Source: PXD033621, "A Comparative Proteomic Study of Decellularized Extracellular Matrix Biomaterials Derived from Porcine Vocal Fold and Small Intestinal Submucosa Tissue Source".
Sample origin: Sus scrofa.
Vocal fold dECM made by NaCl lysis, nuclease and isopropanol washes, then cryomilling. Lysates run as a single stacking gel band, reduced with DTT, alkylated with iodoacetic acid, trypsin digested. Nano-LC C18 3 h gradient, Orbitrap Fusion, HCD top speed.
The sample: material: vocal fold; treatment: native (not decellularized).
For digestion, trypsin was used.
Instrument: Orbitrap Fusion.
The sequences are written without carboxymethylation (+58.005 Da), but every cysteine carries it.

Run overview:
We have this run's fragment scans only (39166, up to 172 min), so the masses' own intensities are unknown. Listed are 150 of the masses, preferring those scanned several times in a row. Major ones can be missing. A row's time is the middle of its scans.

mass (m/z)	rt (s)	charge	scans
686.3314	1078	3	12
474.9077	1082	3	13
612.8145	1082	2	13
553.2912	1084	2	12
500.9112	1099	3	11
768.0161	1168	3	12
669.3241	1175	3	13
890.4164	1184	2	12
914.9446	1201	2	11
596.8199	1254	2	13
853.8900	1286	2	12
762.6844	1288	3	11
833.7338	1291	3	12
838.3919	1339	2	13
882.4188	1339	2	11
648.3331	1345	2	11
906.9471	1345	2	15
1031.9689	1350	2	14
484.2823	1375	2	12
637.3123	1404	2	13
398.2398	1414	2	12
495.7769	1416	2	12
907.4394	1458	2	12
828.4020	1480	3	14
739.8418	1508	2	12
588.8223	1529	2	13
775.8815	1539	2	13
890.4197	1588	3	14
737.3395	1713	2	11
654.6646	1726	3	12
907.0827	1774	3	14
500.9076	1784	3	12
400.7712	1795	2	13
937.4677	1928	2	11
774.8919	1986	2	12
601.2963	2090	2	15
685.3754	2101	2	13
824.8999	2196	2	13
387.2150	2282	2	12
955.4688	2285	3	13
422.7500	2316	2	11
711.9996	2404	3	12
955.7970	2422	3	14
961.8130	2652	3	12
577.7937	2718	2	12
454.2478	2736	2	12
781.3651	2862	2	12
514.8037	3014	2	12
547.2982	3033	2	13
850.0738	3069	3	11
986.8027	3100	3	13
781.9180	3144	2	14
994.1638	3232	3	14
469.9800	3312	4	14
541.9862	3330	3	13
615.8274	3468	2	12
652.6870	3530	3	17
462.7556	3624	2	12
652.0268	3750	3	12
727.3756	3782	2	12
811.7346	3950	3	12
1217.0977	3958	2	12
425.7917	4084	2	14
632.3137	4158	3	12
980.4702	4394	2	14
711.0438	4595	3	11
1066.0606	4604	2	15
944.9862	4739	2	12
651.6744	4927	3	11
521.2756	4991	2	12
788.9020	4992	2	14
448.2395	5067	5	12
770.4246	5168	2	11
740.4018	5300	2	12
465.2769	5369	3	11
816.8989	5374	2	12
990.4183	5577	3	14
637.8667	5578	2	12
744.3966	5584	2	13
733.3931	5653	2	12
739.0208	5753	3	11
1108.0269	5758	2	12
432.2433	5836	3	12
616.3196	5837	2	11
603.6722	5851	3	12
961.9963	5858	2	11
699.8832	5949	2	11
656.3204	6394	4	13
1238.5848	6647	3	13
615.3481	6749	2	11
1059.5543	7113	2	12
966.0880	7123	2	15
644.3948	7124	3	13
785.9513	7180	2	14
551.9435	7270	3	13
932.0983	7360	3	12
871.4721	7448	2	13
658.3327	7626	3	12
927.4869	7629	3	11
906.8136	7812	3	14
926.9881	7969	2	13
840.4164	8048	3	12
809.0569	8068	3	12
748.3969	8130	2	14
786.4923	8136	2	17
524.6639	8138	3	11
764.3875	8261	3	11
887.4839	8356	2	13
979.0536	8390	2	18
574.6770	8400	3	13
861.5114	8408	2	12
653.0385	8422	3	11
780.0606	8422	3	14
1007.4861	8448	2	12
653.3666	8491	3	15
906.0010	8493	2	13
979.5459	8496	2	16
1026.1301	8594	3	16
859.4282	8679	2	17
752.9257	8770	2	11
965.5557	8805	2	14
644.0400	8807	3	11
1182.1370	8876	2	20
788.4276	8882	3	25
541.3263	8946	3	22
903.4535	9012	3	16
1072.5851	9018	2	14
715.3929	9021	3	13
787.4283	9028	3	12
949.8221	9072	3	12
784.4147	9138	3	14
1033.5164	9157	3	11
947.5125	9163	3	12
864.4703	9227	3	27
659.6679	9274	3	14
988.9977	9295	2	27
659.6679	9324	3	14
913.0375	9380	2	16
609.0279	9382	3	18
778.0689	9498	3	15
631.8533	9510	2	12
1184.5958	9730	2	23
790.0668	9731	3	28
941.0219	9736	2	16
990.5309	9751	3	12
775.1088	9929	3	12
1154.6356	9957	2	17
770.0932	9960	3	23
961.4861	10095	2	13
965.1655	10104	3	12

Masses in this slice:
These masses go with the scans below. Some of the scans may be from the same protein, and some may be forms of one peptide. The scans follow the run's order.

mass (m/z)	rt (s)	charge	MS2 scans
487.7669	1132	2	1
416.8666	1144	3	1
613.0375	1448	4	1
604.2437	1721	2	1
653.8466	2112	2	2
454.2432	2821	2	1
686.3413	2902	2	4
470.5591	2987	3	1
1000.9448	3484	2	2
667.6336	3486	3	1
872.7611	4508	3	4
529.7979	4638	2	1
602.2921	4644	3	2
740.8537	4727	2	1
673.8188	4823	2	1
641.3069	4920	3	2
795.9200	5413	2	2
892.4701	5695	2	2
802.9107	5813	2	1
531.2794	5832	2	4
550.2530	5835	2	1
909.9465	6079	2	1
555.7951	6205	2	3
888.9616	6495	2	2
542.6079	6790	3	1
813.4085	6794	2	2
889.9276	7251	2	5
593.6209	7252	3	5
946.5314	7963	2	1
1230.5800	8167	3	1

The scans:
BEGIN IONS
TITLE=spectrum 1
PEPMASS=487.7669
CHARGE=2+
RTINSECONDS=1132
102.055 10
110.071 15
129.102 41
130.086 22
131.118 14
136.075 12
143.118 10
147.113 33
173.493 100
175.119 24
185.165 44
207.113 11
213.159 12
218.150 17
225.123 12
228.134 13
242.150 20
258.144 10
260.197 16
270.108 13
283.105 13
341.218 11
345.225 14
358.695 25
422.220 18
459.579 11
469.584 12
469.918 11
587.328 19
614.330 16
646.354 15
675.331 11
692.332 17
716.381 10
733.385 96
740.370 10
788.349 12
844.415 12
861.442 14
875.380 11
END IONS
Possible identities:
  IQSTAEGIR, 0.99
Source protein: Myomesin-1 (MYOM1, A0A480KXA1)
Annotated peaks: 102.055 = immonium E; 175.119 = y1; 225.123 = b2-NH3; 242.150 = b2; 345.225 = y3; 422.220 = y8-H2O²⁺; 646.354 = y6; 733.385 = y7; 844.415 = y8-NH3; 861.442 = y8

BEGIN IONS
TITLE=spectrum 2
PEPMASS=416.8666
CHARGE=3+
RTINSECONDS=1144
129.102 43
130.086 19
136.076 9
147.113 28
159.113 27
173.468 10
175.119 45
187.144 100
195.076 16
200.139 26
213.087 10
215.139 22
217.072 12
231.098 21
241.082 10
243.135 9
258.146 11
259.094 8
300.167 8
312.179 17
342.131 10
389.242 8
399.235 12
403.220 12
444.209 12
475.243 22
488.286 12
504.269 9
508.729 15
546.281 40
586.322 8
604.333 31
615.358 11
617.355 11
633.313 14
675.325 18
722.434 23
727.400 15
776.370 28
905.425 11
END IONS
Possible identities:
  TLEETEAYHR, 0.99
Source protein: Myomesin-1 (MYOM1, A0A480KXA1)
Annotated peaks: 136.076 = immonium Y; 175.119 = y1; 187.144 = a2; 213.087 = int(ET-H2O); 215.139 = b2; 231.098 = int(ET); 241.082 = int(EE-H2O); 243.135 = int(LE); 259.094 = int(EE); 312.179 = y2; 444.209 = y7-H2O²⁺; 475.243 = y3; 508.729 = y8-H2O²⁺; 546.281 = y4; 675.325 = y5; 776.370 = y6; 905.425 = y7

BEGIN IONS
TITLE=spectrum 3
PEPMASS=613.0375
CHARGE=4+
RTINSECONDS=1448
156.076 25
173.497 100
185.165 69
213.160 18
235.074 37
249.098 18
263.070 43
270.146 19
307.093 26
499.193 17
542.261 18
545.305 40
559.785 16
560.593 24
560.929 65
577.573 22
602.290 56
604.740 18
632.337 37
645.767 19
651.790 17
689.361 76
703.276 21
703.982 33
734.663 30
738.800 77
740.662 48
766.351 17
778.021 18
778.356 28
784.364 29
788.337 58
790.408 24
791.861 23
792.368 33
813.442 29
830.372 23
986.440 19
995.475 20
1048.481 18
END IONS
Possible identities:
  VLQHYQECDKVEETGSGNVQK, 0.90
Source protein: Mitochondrial carrier homolog 2 (A0A480WFC7)
Annotated peaks: 185.165 = a2; 213.160 = b2; 545.305 = y5; 632.337 = y6; 651.790 = b10²⁺; 689.361 = y7; 790.408 = y8; 830.372 = b13²⁺; 986.440 = y17²⁺; 1048.481 = y10

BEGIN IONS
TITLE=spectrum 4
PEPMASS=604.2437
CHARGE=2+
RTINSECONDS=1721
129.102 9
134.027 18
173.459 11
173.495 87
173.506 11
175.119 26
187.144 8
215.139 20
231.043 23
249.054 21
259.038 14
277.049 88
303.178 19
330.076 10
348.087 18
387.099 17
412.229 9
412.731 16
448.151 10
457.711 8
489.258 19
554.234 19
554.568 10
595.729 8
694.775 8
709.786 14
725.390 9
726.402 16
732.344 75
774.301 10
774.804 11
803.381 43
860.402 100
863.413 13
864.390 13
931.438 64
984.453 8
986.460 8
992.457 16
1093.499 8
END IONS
Possible identities:
  CDAGAENWQR, 0.99
Source protein: Myomesin-1 (MYOM1, A0A480KXA1)
Annotated peaks: 134.027 = a1; 175.119 = y1; 249.054 = a2; 259.038 = b2-H2O; 277.049 = b2; 303.178 = y2; 330.076 = b3-H2O; 348.087 = b3; 387.099 = b4-H2O; 457.711 = y8-NH3²⁺; 489.258 = y3; 595.729 = prec-NH3²⁺; 732.344 = y5; 803.381 = y6; 860.402 = y7; 931.438 = y8

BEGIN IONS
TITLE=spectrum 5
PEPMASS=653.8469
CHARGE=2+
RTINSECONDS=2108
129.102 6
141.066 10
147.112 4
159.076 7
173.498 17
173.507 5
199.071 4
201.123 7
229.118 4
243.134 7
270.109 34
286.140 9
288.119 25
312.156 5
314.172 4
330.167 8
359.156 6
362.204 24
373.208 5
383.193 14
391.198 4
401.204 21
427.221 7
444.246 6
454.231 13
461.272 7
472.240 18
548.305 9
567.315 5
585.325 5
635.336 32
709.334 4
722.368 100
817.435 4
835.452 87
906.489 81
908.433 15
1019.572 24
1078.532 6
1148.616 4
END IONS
Possible identities:
  ASELALSSSVSQK, 0.99
Source protein: Myomesin-1 (MYOM1, A0A480KXA1)
Annotated peaks: 129.102 = y1-H2O; 141.066 = b2-H2O; 147.112 = y1; 159.076 = b2; 201.123 = int(LS); 243.134 = int(EL); 270.109 = b3-H2O; 288.119 = b3; 312.156 = int(SEL-H2O); 314.172 = int(ELA); 330.167 = int(SEL); 362.204 = y3; 373.208 = a4; 383.193 = b4-H2O; 401.204 = b4; 444.246 = y4-NH3; 454.231 = b5-H2O; 461.272 = y4; 472.240 = b5; 548.305 = y5; 567.315 = b6-H2O; 585.325 = b6; 635.336 = y6; 722.368 = y7; 817.435 = y8-H2O; 835.452 = y8; 906.489 = y9; 1019.572 = y10; 1148.616 = y11
Likely also present: DLGLAQDSATSTK, 2+, precursor 653.83. Ions: 229.118 = b2; 286.140 = b3; 709.334 = y7; 908.433 = y9; 1078.532 = y11

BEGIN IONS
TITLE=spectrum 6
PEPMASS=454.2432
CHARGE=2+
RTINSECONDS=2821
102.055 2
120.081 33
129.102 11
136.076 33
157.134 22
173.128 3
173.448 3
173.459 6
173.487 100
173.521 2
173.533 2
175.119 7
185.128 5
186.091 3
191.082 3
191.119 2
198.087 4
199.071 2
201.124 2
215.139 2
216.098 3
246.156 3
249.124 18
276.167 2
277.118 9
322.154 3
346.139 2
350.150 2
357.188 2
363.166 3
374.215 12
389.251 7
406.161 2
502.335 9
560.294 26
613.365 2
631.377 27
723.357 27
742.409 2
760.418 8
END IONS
Possible identities:
  ALYWQAR, 0.98
Source protein: Inter-alpha-trypsin inhibitor heavy chain H2 (ITIH2, O02668)
Annotated peaks: 136.076 = immonium Y; 157.134 = a2; 175.119 = y1; 185.128 = b2; 246.156 = y2; 357.188 = y3-NH3; 374.215 = y3; 560.294 = y4; 723.357 = y5

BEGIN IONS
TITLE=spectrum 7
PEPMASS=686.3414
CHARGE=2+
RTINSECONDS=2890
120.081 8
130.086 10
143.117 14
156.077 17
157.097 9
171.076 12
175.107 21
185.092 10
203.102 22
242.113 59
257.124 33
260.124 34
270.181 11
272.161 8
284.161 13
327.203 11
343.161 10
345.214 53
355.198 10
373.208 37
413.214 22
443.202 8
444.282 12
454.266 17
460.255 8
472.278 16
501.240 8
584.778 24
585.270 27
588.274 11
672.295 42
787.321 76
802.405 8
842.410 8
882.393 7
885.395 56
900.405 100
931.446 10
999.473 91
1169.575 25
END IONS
Possible identities:
  (ac)-GVEIETISPGDGR, 0.50
  something unlisted, 0.50
Source protein: peptidylprolyl isomerase (A0A8D0W9B1), if the peptide is right
Annotated peaks: 501.240 = y5; 588.274 = y6; 802.405 = y8; 931.446 = y9

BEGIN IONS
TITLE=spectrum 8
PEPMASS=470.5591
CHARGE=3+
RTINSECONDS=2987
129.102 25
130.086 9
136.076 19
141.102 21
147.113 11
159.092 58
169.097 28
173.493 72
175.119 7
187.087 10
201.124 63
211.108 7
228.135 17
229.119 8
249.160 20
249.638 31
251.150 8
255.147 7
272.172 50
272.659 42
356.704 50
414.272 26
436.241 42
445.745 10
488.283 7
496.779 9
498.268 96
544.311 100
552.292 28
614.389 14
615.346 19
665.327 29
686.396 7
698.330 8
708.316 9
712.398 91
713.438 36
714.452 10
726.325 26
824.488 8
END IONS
Possible identities:
  LHCSVAGWPEPR, 0.90
Source protein: Myomesin-1 (MYOM1, A0A480KXA1)
Annotated peaks: 159.092 = immonium W; 175.119 = y1; 228.135 = int(VAG); 249.638 = y4²⁺; 251.150 = b2; 255.147 = y2-NH3; 272.172 = y2; 498.268 = y4; 698.330 = a7; 708.316 = b7-H2O; 726.325 = b7

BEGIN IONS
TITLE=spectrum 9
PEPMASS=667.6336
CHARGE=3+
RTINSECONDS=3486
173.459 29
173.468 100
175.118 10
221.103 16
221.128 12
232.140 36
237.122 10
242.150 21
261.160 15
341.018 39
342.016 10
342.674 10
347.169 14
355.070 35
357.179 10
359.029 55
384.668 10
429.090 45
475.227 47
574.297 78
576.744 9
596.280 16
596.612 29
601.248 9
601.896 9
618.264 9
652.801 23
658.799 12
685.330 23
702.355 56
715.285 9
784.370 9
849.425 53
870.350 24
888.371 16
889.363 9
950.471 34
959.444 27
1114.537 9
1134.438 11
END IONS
Possible identities:
  LQDEDEGTYTFQVQDGR, 0.99
Source protein: Myomesin-1 (MYOM1, A0A480KXA1)
Annotated peaks: 175.118 = y1; 232.140 = y2; 242.150 = b2; 342.674 = y6-H2O²⁺; 347.169 = y3; 357.179 = b3; 475.227 = y4; 574.297 = y5; 601.248 = b5; 685.330 = y6-NH3; 702.355 = y6; 849.425 = y7; 870.350 = b8-H2O; 950.471 = y8

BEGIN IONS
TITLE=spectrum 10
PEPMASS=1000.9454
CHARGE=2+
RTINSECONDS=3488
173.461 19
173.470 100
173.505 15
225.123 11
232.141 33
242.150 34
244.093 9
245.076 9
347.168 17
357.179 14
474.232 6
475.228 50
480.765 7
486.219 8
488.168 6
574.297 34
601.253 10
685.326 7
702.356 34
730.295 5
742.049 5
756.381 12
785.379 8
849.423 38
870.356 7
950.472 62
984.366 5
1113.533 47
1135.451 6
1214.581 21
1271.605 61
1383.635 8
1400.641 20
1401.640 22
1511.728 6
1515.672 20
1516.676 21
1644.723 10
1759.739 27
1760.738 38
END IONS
Same neutral mass as scan 9, in a different charge state and at about the same time. Shared peaks include scan 9's b5, y2, y3, y4, y5, y6, y7 and y8.
Possible identities:
  LQDEDEGTYTFQVQDGR, 0.99
Source protein: Myomesin-1 (MYOM1, A0A480KXA1)
Annotated peaks: 225.123 = b2-NH3; 232.141 = y2; 242.150 = b2; 244.093 = int(QD); 245.076 = int(DE); 347.168 = y3; 357.179 = b3; 475.228 = y4; 486.219 = b4; 574.297 = y5; 601.253 = b5; 685.326 = y6-NH3; 702.356 = y6; 730.295 = b6; 849.423 = y7; 870.356 = b8-H2O; 950.472 = y8; 1113.533 = y9; 1135.451 = b10-NH3; 1214.581 = y10; 1271.605 = y11; 1383.635 = y12-NH3; 1400.641 = y12; 1401.640 = y12+i; 1515.672 = y13; 1516.676 = y13+i; 1644.723 = y14; 1759.739 = y15; 1760.738 = y15+i

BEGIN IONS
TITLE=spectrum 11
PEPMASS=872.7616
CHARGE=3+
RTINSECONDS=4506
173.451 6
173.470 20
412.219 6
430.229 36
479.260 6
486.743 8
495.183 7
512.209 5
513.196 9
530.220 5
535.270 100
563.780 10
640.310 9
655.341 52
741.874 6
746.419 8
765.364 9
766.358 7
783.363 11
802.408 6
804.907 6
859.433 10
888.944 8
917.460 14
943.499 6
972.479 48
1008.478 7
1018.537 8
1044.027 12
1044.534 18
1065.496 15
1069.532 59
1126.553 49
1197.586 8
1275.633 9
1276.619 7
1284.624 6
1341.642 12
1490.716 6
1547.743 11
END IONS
Possible identities: not identified

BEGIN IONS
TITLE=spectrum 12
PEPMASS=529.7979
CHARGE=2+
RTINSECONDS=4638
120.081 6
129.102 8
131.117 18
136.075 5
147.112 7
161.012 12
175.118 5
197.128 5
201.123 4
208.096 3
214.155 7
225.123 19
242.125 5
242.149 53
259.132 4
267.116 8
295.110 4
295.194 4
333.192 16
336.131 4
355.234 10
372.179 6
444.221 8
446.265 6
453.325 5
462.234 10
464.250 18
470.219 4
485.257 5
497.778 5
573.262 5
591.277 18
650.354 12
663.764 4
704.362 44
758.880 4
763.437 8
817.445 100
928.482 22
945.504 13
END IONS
Possible identities:
  IQILEEWK, 0.99
Source protein: NAD(P)H dehydrogenase [quinone] 1 (NQO1, A0A8D1K4J0)
Annotated peaks: 129.102 = y1-H2O; 147.112 = y1; 214.155 = a2; 225.123 = b2-NH3; 242.149 = b2; 333.192 = y2; 355.234 = b3; 372.179 = int(LEE); 444.221 = y3-H2O; 462.234 = y3; 464.250 = y7-H2O²⁺; 485.257 = int(ILEE); 573.262 = y4-H2O; 591.277 = y4; 704.362 = y5; 817.445 = y6; 928.482 = y7-NH3; 945.504 = y7

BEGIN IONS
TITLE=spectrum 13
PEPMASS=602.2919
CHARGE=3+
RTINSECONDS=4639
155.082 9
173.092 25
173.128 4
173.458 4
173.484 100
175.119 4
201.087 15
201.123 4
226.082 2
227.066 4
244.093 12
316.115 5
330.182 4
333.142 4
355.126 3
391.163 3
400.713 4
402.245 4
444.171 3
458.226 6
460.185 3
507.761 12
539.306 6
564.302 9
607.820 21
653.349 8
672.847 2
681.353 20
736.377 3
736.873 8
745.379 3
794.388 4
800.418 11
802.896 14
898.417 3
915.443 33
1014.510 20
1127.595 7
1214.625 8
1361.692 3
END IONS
Possible identities:
  AEDQFSLVDFNHNIR, 0.99
Source protein: Inter-alpha-trypsin inhibitor heavy chain H2 (ITIH2, O02668)
Annotated peaks: 173.092 = a2; 173.128 = int(SL-CO); 175.119 = y1; 201.087 = b2; 201.123 = int(SL); 244.093 = int(DQ); 316.115 = b3; 391.163 = int(DQF); 400.713 = y6²⁺; 402.245 = y3; 444.171 = b4; 458.226 = y7²⁺; 507.761 = y8²⁺; 539.306 = y4; 564.302 = y9²⁺; 607.820 = y10²⁺; 653.349 = y5; 681.353 = y11²⁺; 736.377 = y12-H2O²⁺; 736.873 = y12-NH3²⁺; 745.379 = y12²⁺; 794.388 = y13-NH3²⁺; 800.418 = y6; 802.896 = y13²⁺; 898.417 = y7-NH3; 915.443 = y7; 1014.510 = y8; 1127.595 = y9; 1214.625 = y10; 1361.692 = y11

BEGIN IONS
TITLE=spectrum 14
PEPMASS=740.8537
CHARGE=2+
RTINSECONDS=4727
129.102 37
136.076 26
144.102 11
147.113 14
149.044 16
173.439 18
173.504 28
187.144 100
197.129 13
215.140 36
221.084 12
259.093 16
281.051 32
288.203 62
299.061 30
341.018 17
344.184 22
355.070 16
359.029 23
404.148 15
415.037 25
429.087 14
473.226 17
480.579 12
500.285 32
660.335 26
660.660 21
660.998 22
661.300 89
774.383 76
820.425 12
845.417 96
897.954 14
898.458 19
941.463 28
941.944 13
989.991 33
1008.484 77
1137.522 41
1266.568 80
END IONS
Possible identities:
  TIEEYAICPDLR, 0.99
Source protein: Phosphoglucomutase 5 (PGM5, A0A4X1W5I4)
Annotated peaks: 136.076 = immonium Y; 187.144 = a2; 197.129 = b2-H2O; 215.140 = b2; 259.093 = int(EE); 288.203 = y2; 344.184 = b3; 473.226 = b4; 500.285 = y4; 661.300 = y5; 774.383 = y6; 845.417 = y7; 1008.484 = y8; 1137.522 = y9; 1266.568 = y10

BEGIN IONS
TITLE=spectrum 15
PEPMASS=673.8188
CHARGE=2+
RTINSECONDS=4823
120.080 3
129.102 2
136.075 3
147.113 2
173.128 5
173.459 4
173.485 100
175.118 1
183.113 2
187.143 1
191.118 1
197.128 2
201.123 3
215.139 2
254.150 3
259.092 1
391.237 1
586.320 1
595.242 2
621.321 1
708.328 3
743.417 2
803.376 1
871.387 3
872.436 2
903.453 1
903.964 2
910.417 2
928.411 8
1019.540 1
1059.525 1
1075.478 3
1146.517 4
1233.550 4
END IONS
Possible identities:
  ISAFGYLECSAK, 0.99
Source protein: Ras homolog family member C (RHOC, A0A8W4FKM4)
Annotated peaks: 120.080 = immonium F; 129.102 = y1-H2O; 136.075 = immonium Y; 147.113 = y1; 173.128 = a2; 183.113 = b2-H2O; 201.123 = b2; 254.150 = b3-H2O; 595.242 = y5; 708.328 = y6; 871.387 = y7; 928.411 = y8; 1075.478 = y9; 1146.517 = y10; 1233.550 = y11

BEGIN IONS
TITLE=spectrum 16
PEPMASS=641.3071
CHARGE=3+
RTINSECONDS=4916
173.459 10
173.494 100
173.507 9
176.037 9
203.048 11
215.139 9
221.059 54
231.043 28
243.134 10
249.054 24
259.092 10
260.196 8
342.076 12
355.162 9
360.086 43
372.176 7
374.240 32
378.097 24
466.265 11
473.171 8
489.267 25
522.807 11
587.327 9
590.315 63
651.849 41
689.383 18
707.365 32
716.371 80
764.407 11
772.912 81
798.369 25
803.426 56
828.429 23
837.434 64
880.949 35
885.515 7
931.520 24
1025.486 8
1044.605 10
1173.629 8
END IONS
Possible identities: no reliable match

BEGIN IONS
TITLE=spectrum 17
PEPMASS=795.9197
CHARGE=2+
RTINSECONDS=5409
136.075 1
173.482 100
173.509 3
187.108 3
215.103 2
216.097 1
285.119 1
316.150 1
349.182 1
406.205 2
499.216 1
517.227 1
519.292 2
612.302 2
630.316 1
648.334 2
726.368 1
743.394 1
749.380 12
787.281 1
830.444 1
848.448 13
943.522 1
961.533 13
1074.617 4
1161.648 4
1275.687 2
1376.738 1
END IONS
Possible identities:
  DVTNSLLVTELGSSR, 0.99
Source protein: Inositol monophosphatase 1 (IMPA1, O77591)
Annotated peaks: 187.108 = a2; 215.103 = b2; 216.097 = int(TN); 316.150 = b3; 349.182 = y3; 406.205 = y4; 499.216 = b5-H2O; 517.227 = b5; 519.292 = y5; 612.302 = b6-H2O; 630.316 = b6; 648.334 = y6; 726.368 = b7-NH3; 743.394 = b7; 749.380 = y7; 830.444 = y8-H2O; 848.448 = y8; 961.533 = y9; 1074.617 = y10; 1161.648 = y11; 1275.687 = y12; 1376.738 = y13

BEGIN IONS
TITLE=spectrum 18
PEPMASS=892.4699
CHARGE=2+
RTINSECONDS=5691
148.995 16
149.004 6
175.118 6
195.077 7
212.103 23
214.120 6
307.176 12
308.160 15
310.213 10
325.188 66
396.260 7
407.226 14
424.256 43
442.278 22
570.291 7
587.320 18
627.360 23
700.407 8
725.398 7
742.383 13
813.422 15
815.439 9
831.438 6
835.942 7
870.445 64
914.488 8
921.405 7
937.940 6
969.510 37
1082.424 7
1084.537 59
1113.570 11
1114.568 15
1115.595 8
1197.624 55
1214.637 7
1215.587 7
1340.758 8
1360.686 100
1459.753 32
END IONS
Possible identities:
  NPLVYLDVGADGQPLGR, 0.99
Source protein: Peptidyl-prolyl cis-trans isomerase (PPIF, F1S2E3)
Annotated peaks: 175.118 = y1; 195.077 = b2-NH3; 212.103 = b2; 307.176 = b3-H2O; 308.160 = b3-NH3; 310.213 = int(PLV); 325.188 = b3; 396.260 = a4; 407.226 = b4-NH3; 424.256 = b4; 442.278 = y4; 570.291 = b5-NH3; 587.320 = b5; 627.360 = y6; 700.407 = b6; 742.383 = y7; 813.422 = y8; 815.439 = b7; 870.445 = y9; 914.488 = b8; 969.510 = y10; 1084.537 = y11; 1197.624 = y12; 1360.686 = y13; 1459.753 = y14

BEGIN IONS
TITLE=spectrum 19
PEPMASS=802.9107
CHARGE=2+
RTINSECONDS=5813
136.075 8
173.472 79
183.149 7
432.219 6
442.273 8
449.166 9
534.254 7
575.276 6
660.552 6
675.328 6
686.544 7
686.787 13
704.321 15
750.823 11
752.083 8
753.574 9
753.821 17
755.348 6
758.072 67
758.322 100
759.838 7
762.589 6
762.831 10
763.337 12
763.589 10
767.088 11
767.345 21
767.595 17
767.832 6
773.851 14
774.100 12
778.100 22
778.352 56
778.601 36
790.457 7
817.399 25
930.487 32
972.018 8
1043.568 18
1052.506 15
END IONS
Possible identities:
  FGEDLLLLEDQNAK, 0.90
Source protein: Myosin-14 isoform 2 (A0A480HXW9)
Annotated peaks: 449.166 = b4; 575.276 = y5; 675.328 = b6; 704.321 = y6; 817.399 = y7; 930.487 = y8; 1043.568 = y9

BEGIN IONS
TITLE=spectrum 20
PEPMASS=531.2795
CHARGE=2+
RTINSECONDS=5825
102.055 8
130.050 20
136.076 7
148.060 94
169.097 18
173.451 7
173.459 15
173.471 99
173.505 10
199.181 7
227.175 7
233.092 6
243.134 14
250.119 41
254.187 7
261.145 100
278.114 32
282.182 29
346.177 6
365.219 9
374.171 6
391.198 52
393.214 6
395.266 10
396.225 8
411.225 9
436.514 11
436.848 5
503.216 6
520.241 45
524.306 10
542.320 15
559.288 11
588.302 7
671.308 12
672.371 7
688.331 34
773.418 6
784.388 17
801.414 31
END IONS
Possible identities:
  NYLEPAILE, 0.99
Source protein: Isoform 2 of Sarcoplasmic/endoplasmic reticulum calcium ATPase 2 (ATP2A2, P11607-2)
Annotated peaks: 102.055 = immonium E; 130.050 = y1-H2O; 136.076 = immonium Y; 148.060 = y1; 169.097 = int(PA); 199.181 = int(IL-CO); 227.175 = int(IL); 243.134 = y2-H2O; 250.119 = a2; 261.145 = y2; 278.114 = b2; 282.182 = int(PAI); 374.171 = b3-NH3; 391.198 = b3; 395.266 = int(PAIL); 411.225 = int(LEPA); 503.216 = b4-NH3; 520.241 = b4; 524.306 = y5-H2O; 542.320 = y5; 671.308 = b6-NH3; 688.331 = b6; 773.418 = a7; 784.388 = b7-NH3; 801.414 = b7

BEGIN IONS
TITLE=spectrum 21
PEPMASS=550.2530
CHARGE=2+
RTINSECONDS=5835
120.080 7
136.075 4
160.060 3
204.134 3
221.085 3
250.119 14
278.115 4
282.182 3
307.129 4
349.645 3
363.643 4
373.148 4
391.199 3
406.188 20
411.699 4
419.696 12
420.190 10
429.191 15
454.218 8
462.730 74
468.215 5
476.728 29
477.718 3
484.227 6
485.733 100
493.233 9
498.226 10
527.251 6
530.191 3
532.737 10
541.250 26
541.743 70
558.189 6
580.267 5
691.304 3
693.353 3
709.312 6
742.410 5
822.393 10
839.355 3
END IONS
Compared with scan 20, the neutral mass is about 37.95 Da heavier. Recurring here: that scan's b2 and b3. Moved by the same mass: scan 20's b4 to 558.189.
Possible identities:
  NYLEPAILE with a calcium ion in place of two protons (+37.947 Da) (unlocalised), 0.75
  something unlisted, 0.25
Source protein: Isoform 2 of Sarcoplasmic/endoplasmic reticulum calcium ATPase 2 (ATP2A2, P11607-2), if the peptide is right
Annotated peaks: 136.075 = immonium Y; 250.119 = a2; 278.115 = b2; 282.182 = int(PAI); 391.199 = b3; 530.191 = a4; 541.250 = prec-H2O²⁺; 541.743 = prec-NH3²⁺; 558.189 = b4; 691.304 = y6-H2O; 709.312 = y6; 822.393 = y7

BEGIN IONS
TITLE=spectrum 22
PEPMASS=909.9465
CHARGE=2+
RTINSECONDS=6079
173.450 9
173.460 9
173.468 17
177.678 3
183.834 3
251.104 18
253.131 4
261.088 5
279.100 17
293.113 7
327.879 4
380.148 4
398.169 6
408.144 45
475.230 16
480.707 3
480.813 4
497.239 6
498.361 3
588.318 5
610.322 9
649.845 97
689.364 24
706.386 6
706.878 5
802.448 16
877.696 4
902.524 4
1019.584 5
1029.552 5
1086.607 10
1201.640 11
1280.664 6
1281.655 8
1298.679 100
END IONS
Possible identities: unknown

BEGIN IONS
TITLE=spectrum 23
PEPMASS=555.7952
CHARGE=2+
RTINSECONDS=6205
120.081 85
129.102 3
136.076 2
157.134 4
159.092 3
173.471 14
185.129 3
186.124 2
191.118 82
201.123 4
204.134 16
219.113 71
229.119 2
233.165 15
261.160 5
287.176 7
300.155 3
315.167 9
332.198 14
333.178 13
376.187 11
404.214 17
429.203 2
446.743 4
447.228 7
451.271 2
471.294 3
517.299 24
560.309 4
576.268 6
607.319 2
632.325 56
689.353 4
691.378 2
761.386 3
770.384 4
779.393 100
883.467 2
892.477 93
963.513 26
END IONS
Possible identities:
  FALFDLAEGK, 0.99
Source protein: Myomesin-1 (MYOM1, A0A480KXA1)
Annotated peaks: 120.081 = immonium F; 129.102 = y1-H2O; 157.134 = int(AL-CO); 185.129 = int(AL); 186.124 = y2-H2O; 191.118 = a2; 201.123 = int(DL-CO); 204.134 = y2; 219.113 = b2; 229.119 = int(DL); 233.165 = int(LF-CO); 261.160 = int(LF); 300.155 = int(DLA); 315.167 = y3-H2O; 332.198 = b3; 333.178 = y3; 376.187 = int(LFD); 404.214 = y4; 446.743 = y8²⁺; 517.299 = y5; 632.325 = y6; 761.386 = y7-H2O; 779.393 = y7; 892.477 = y8; 963.513 = y9

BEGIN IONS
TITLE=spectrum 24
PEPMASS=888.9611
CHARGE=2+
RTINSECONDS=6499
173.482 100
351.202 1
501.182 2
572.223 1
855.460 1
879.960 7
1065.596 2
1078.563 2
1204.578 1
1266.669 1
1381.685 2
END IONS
Possible identities:
  QPAVDGGSPILGYFIDK, 0.90
Source protein: Myomesin-1 (MYOM1, A0A480KXA1)
Annotated peaks: 855.460 = y7; 879.960 = prec-H2O²⁺; 1065.596 = y9; 1266.669 = y12; 1381.685 = y13

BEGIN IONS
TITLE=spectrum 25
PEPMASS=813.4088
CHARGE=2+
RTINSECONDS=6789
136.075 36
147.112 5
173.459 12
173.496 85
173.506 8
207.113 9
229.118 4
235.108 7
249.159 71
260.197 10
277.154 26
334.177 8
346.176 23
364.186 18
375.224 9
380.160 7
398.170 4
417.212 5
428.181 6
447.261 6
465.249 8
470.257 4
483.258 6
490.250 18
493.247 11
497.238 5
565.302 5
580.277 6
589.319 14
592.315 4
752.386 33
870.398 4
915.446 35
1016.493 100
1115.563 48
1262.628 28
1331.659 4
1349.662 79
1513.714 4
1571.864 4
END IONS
Possible identities:
  LYSFVTYYVDDLK, 0.99
Source protein: Myomesin-1 (MYOM1, A0A480KXA1)
Annotated peaks: 136.075 = immonium Y; 147.112 = y1; 207.113 = int(SF-CO); 229.118 = int(DL); 235.108 = int(SF); 249.159 = a2; 260.197 = y2; 277.154 = b2; 334.177 = int(SFV); 346.176 = b3-H2O; 364.186 = b3; 375.224 = y3; 380.160 = int(YSF-H2O); 398.170 = int(YSF); 428.181 = int(TYY); 490.250 = y4; 493.247 = b4-H2O; 497.238 = int(YSFV); 589.319 = y5; 592.315 = b5-H2O; 752.386 = y6; 915.446 = y7; 1016.493 = y8; 1115.563 = y9; 1262.628 = y10; 1331.659 = y11-H2O; 1349.662 = y11

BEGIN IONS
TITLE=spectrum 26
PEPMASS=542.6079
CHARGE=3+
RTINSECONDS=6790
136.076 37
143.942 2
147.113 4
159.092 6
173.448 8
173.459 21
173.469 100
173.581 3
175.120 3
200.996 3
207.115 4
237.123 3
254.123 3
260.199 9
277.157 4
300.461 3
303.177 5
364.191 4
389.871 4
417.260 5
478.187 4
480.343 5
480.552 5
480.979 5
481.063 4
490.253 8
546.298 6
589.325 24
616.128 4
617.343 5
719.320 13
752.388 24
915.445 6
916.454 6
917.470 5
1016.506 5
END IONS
The same neutral mass as scan 25, in a different charge state and at about the same time. Shared peaks include that scan's b3, y1, y2, y4, y5, y6, y7 and y8.
Possible identities:
  LYSFVTYYVDDLK, 0.99
Source protein: Myomesin-1 (MYOM1, A0A480KXA1)
Annotated peaks: 136.076 = immonium Y; 147.113 = y1; 260.199 = y2; 277.157 = b2; 364.191 = b3; 490.253 = y4; 589.325 = y5; 752.388 = y6; 915.445 = y7; 916.454 = y7+i; 1016.506 = y8

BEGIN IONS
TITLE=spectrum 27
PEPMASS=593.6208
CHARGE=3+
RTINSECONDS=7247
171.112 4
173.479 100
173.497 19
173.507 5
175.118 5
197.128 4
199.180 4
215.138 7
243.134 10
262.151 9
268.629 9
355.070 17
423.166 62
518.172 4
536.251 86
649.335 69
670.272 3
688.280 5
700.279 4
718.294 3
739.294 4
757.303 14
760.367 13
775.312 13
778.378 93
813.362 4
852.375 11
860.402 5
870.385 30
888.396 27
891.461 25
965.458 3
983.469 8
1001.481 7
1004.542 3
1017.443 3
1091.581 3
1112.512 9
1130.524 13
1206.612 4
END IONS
Possible identities:
  GLGTDEDSLIEIICSR, 0.99
Source protein: Annexin A2 (ANXA2, P19620)
Annotated peaks: 171.112 = b2; 175.118 = y1; 215.138 = int(IE-CO); 243.134 = int(IE); 262.151 = y2; 268.629 = y4²⁺; 423.166 = y3; 536.251 = y4; 649.335 = y5; 670.272 = b7-H2O; 688.280 = b7; 757.303 = b8-H2O; 760.367 = y6-H2O; 775.312 = b8; 778.378 = y6; 860.402 = a9; 870.385 = b9-H2O; 888.396 = b9; 891.461 = y7; 983.469 = b10-H2O; 1001.481 = b10; 1004.542 = y8; 1091.581 = y9; 1112.512 = b11-H2O; 1130.524 = b11; 1206.612 = y10

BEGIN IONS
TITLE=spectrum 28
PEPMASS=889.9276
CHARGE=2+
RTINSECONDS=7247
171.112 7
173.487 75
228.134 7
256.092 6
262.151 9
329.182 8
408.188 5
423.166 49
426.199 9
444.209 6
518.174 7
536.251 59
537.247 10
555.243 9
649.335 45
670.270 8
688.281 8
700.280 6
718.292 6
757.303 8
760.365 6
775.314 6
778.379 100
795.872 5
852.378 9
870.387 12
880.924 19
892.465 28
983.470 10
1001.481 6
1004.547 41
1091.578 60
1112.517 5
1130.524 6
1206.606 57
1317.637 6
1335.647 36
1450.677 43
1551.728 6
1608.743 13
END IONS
Same neutral mass as scan 27, in a different charge state and at about the same time. The peaks in common include that scan's y2, y3, y4, y5, y6, y8, y9 and y10.
Possible identities:
  GLGTDEDSLIEIICSR, 0.99
Source protein: Annexin A2 (ANXA2, P19620)
Annotated peaks: 171.112 = b2; 228.134 = b3; 262.151 = y2; 329.182 = b4; 423.166 = y3; 426.199 = b5-H2O; 444.209 = b5; 536.251 = y4; 555.243 = b6-H2O; 649.335 = y5; 670.270 = b7-H2O; 688.281 = b7; 757.303 = b8-H2O; 760.365 = y6-H2O; 775.314 = b8; 778.379 = y6; 795.872 = y14-H2O²⁺; 870.387 = b9-H2O; 880.924 = prec-H2O²⁺; 983.470 = b10-H2O; 1001.481 = b10; 1004.547 = y8; 1091.578 = y9; 1112.517 = b11-H2O; 1130.524 = b11; 1206.606 = y10; 1317.637 = y11-H2O; 1335.647 = y11; 1450.677 = y12; 1551.728 = y13; 1608.743 = y14

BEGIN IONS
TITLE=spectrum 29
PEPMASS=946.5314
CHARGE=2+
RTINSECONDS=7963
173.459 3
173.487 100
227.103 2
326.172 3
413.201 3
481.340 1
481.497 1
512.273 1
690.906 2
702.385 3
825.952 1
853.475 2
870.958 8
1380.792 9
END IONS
Possible identities:
  VSPEVPLQNLLPLICAK, 0.90
Source protein: Protein cordon-bleu isoform X1 (A0A480EDX6)
Annotated peaks: 413.201 = b4; 512.273 = b5; 690.906 = y12²⁺; 702.385 = y6; 853.475 = y15²⁺; 1380.792 = y12

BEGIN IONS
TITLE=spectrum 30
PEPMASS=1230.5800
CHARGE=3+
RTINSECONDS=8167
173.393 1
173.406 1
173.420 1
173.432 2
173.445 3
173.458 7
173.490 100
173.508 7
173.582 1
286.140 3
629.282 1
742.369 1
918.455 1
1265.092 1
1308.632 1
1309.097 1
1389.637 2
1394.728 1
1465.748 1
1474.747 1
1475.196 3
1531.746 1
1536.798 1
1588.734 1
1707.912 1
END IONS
Possible identities:
  DLGVEDLGIYSCDVTETDGIAASYLIDEEELKR, 0.90
Source protein: Myomesin-1 (MYOM1, A0A480KXA1)
Annotated peaks: 286.140 = b3; 629.282 = b6; 742.369 = b7; 918.455 = y7; 1389.637 = y24²⁺; 1394.728 = y11; 1465.748 = y12; 1536.798 = y13; 1588.734 = y28²⁺

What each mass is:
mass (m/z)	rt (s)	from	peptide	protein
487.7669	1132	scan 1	IQSTAEGIR	MYOM1
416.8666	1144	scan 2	TLEETEAYHR	MYOM1
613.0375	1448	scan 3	VLQHYQECDKVEETGSGNVQK	Mitochondrial carrier homolog 2 (A0A480WFC7)
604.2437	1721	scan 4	CDAGAENWQR	MYOM1
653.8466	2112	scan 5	ASELALSSSVSQK	MYOM1
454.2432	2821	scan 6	ALYWQAR	ITIH2
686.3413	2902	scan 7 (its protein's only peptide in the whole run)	(ac)-GVEIETISPGDGR (uncertain)	peptidylprolyl isomerase (A0A8D0W9B1), if the peptide is right (rests on one peptide)
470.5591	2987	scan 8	LHCSVAGWPEPR	MYOM1
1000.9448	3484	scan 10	LQDEDEGTYTFQVQDGR	MYOM1
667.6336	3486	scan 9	LQDEDEGTYTFQVQDGR	MYOM1
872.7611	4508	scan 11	unknown	-
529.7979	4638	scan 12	IQILEEWK	NQO1
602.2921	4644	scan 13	AEDQFSLVDFNHNIR	ITIH2
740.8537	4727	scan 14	TIEEYAICPDLR	PGM5
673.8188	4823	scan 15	ISAFGYLECSAK	RHOC
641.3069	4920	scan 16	unknown	-
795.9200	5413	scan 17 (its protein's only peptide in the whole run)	DVTNSLLVTELGSSR	IMPA1 (rests on one peptide)
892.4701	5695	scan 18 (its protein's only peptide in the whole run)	NPLVYLDVGADGQPLGR	PPIF (rests on one peptide)
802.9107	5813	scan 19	FGEDLLLLEDQNAK	Myosin-14 isoform 2 (A0A480HXW9)
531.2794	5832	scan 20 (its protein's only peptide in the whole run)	NYLEPAILE	ATP2A2 (rests on one peptide)
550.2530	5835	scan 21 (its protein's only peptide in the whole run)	NYLEPAILE with a calcium ion in place of two protons (+37.947 Da) (unlocalised) (uncertain)	ATP2A2, if the peptide is right (rests on one peptide)
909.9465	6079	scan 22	unknown	-
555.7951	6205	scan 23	FALFDLAEGK	MYOM1
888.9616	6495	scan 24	QPAVDGGSPILGYFIDK	MYOM1
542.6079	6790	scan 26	LYSFVTYYVDDLK	MYOM1
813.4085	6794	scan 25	LYSFVTYYVDDLK	MYOM1
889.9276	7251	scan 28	GLGTDEDSLIEIICSR	ANXA2
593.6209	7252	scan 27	GLGTDEDSLIEIICSR	ANXA2
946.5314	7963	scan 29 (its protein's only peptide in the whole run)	VSPEVPLQNLLPLICAK	Protein cordon-bleu isoform X1 (A0A480EDX6) (rests on one peptide)
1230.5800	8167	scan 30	DLGVEDLGIYSCDVTETDGIAASYLIDEEELKR	MYOM1

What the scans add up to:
- Scans 1, 2, 4, 5, 8, 9, 10, 23, 24, 25, 26 and 30: 10 peptides of Myomesin-1 (MYOM1, A0A480KXA1). These scans cover residues 77-89, 225-234, 264-275, 500-516, 644-653, 665-674, 1167-1199, 1276-1292 and 1436-1457 of its 1656 residues.
- Scans 6 and 13: 2 peptides of Inter-alpha-trypsin inhibitor heavy chain H2 (ITIH2, O02668). These scans cover residues 129-135 and 331-345 of its 935 residues.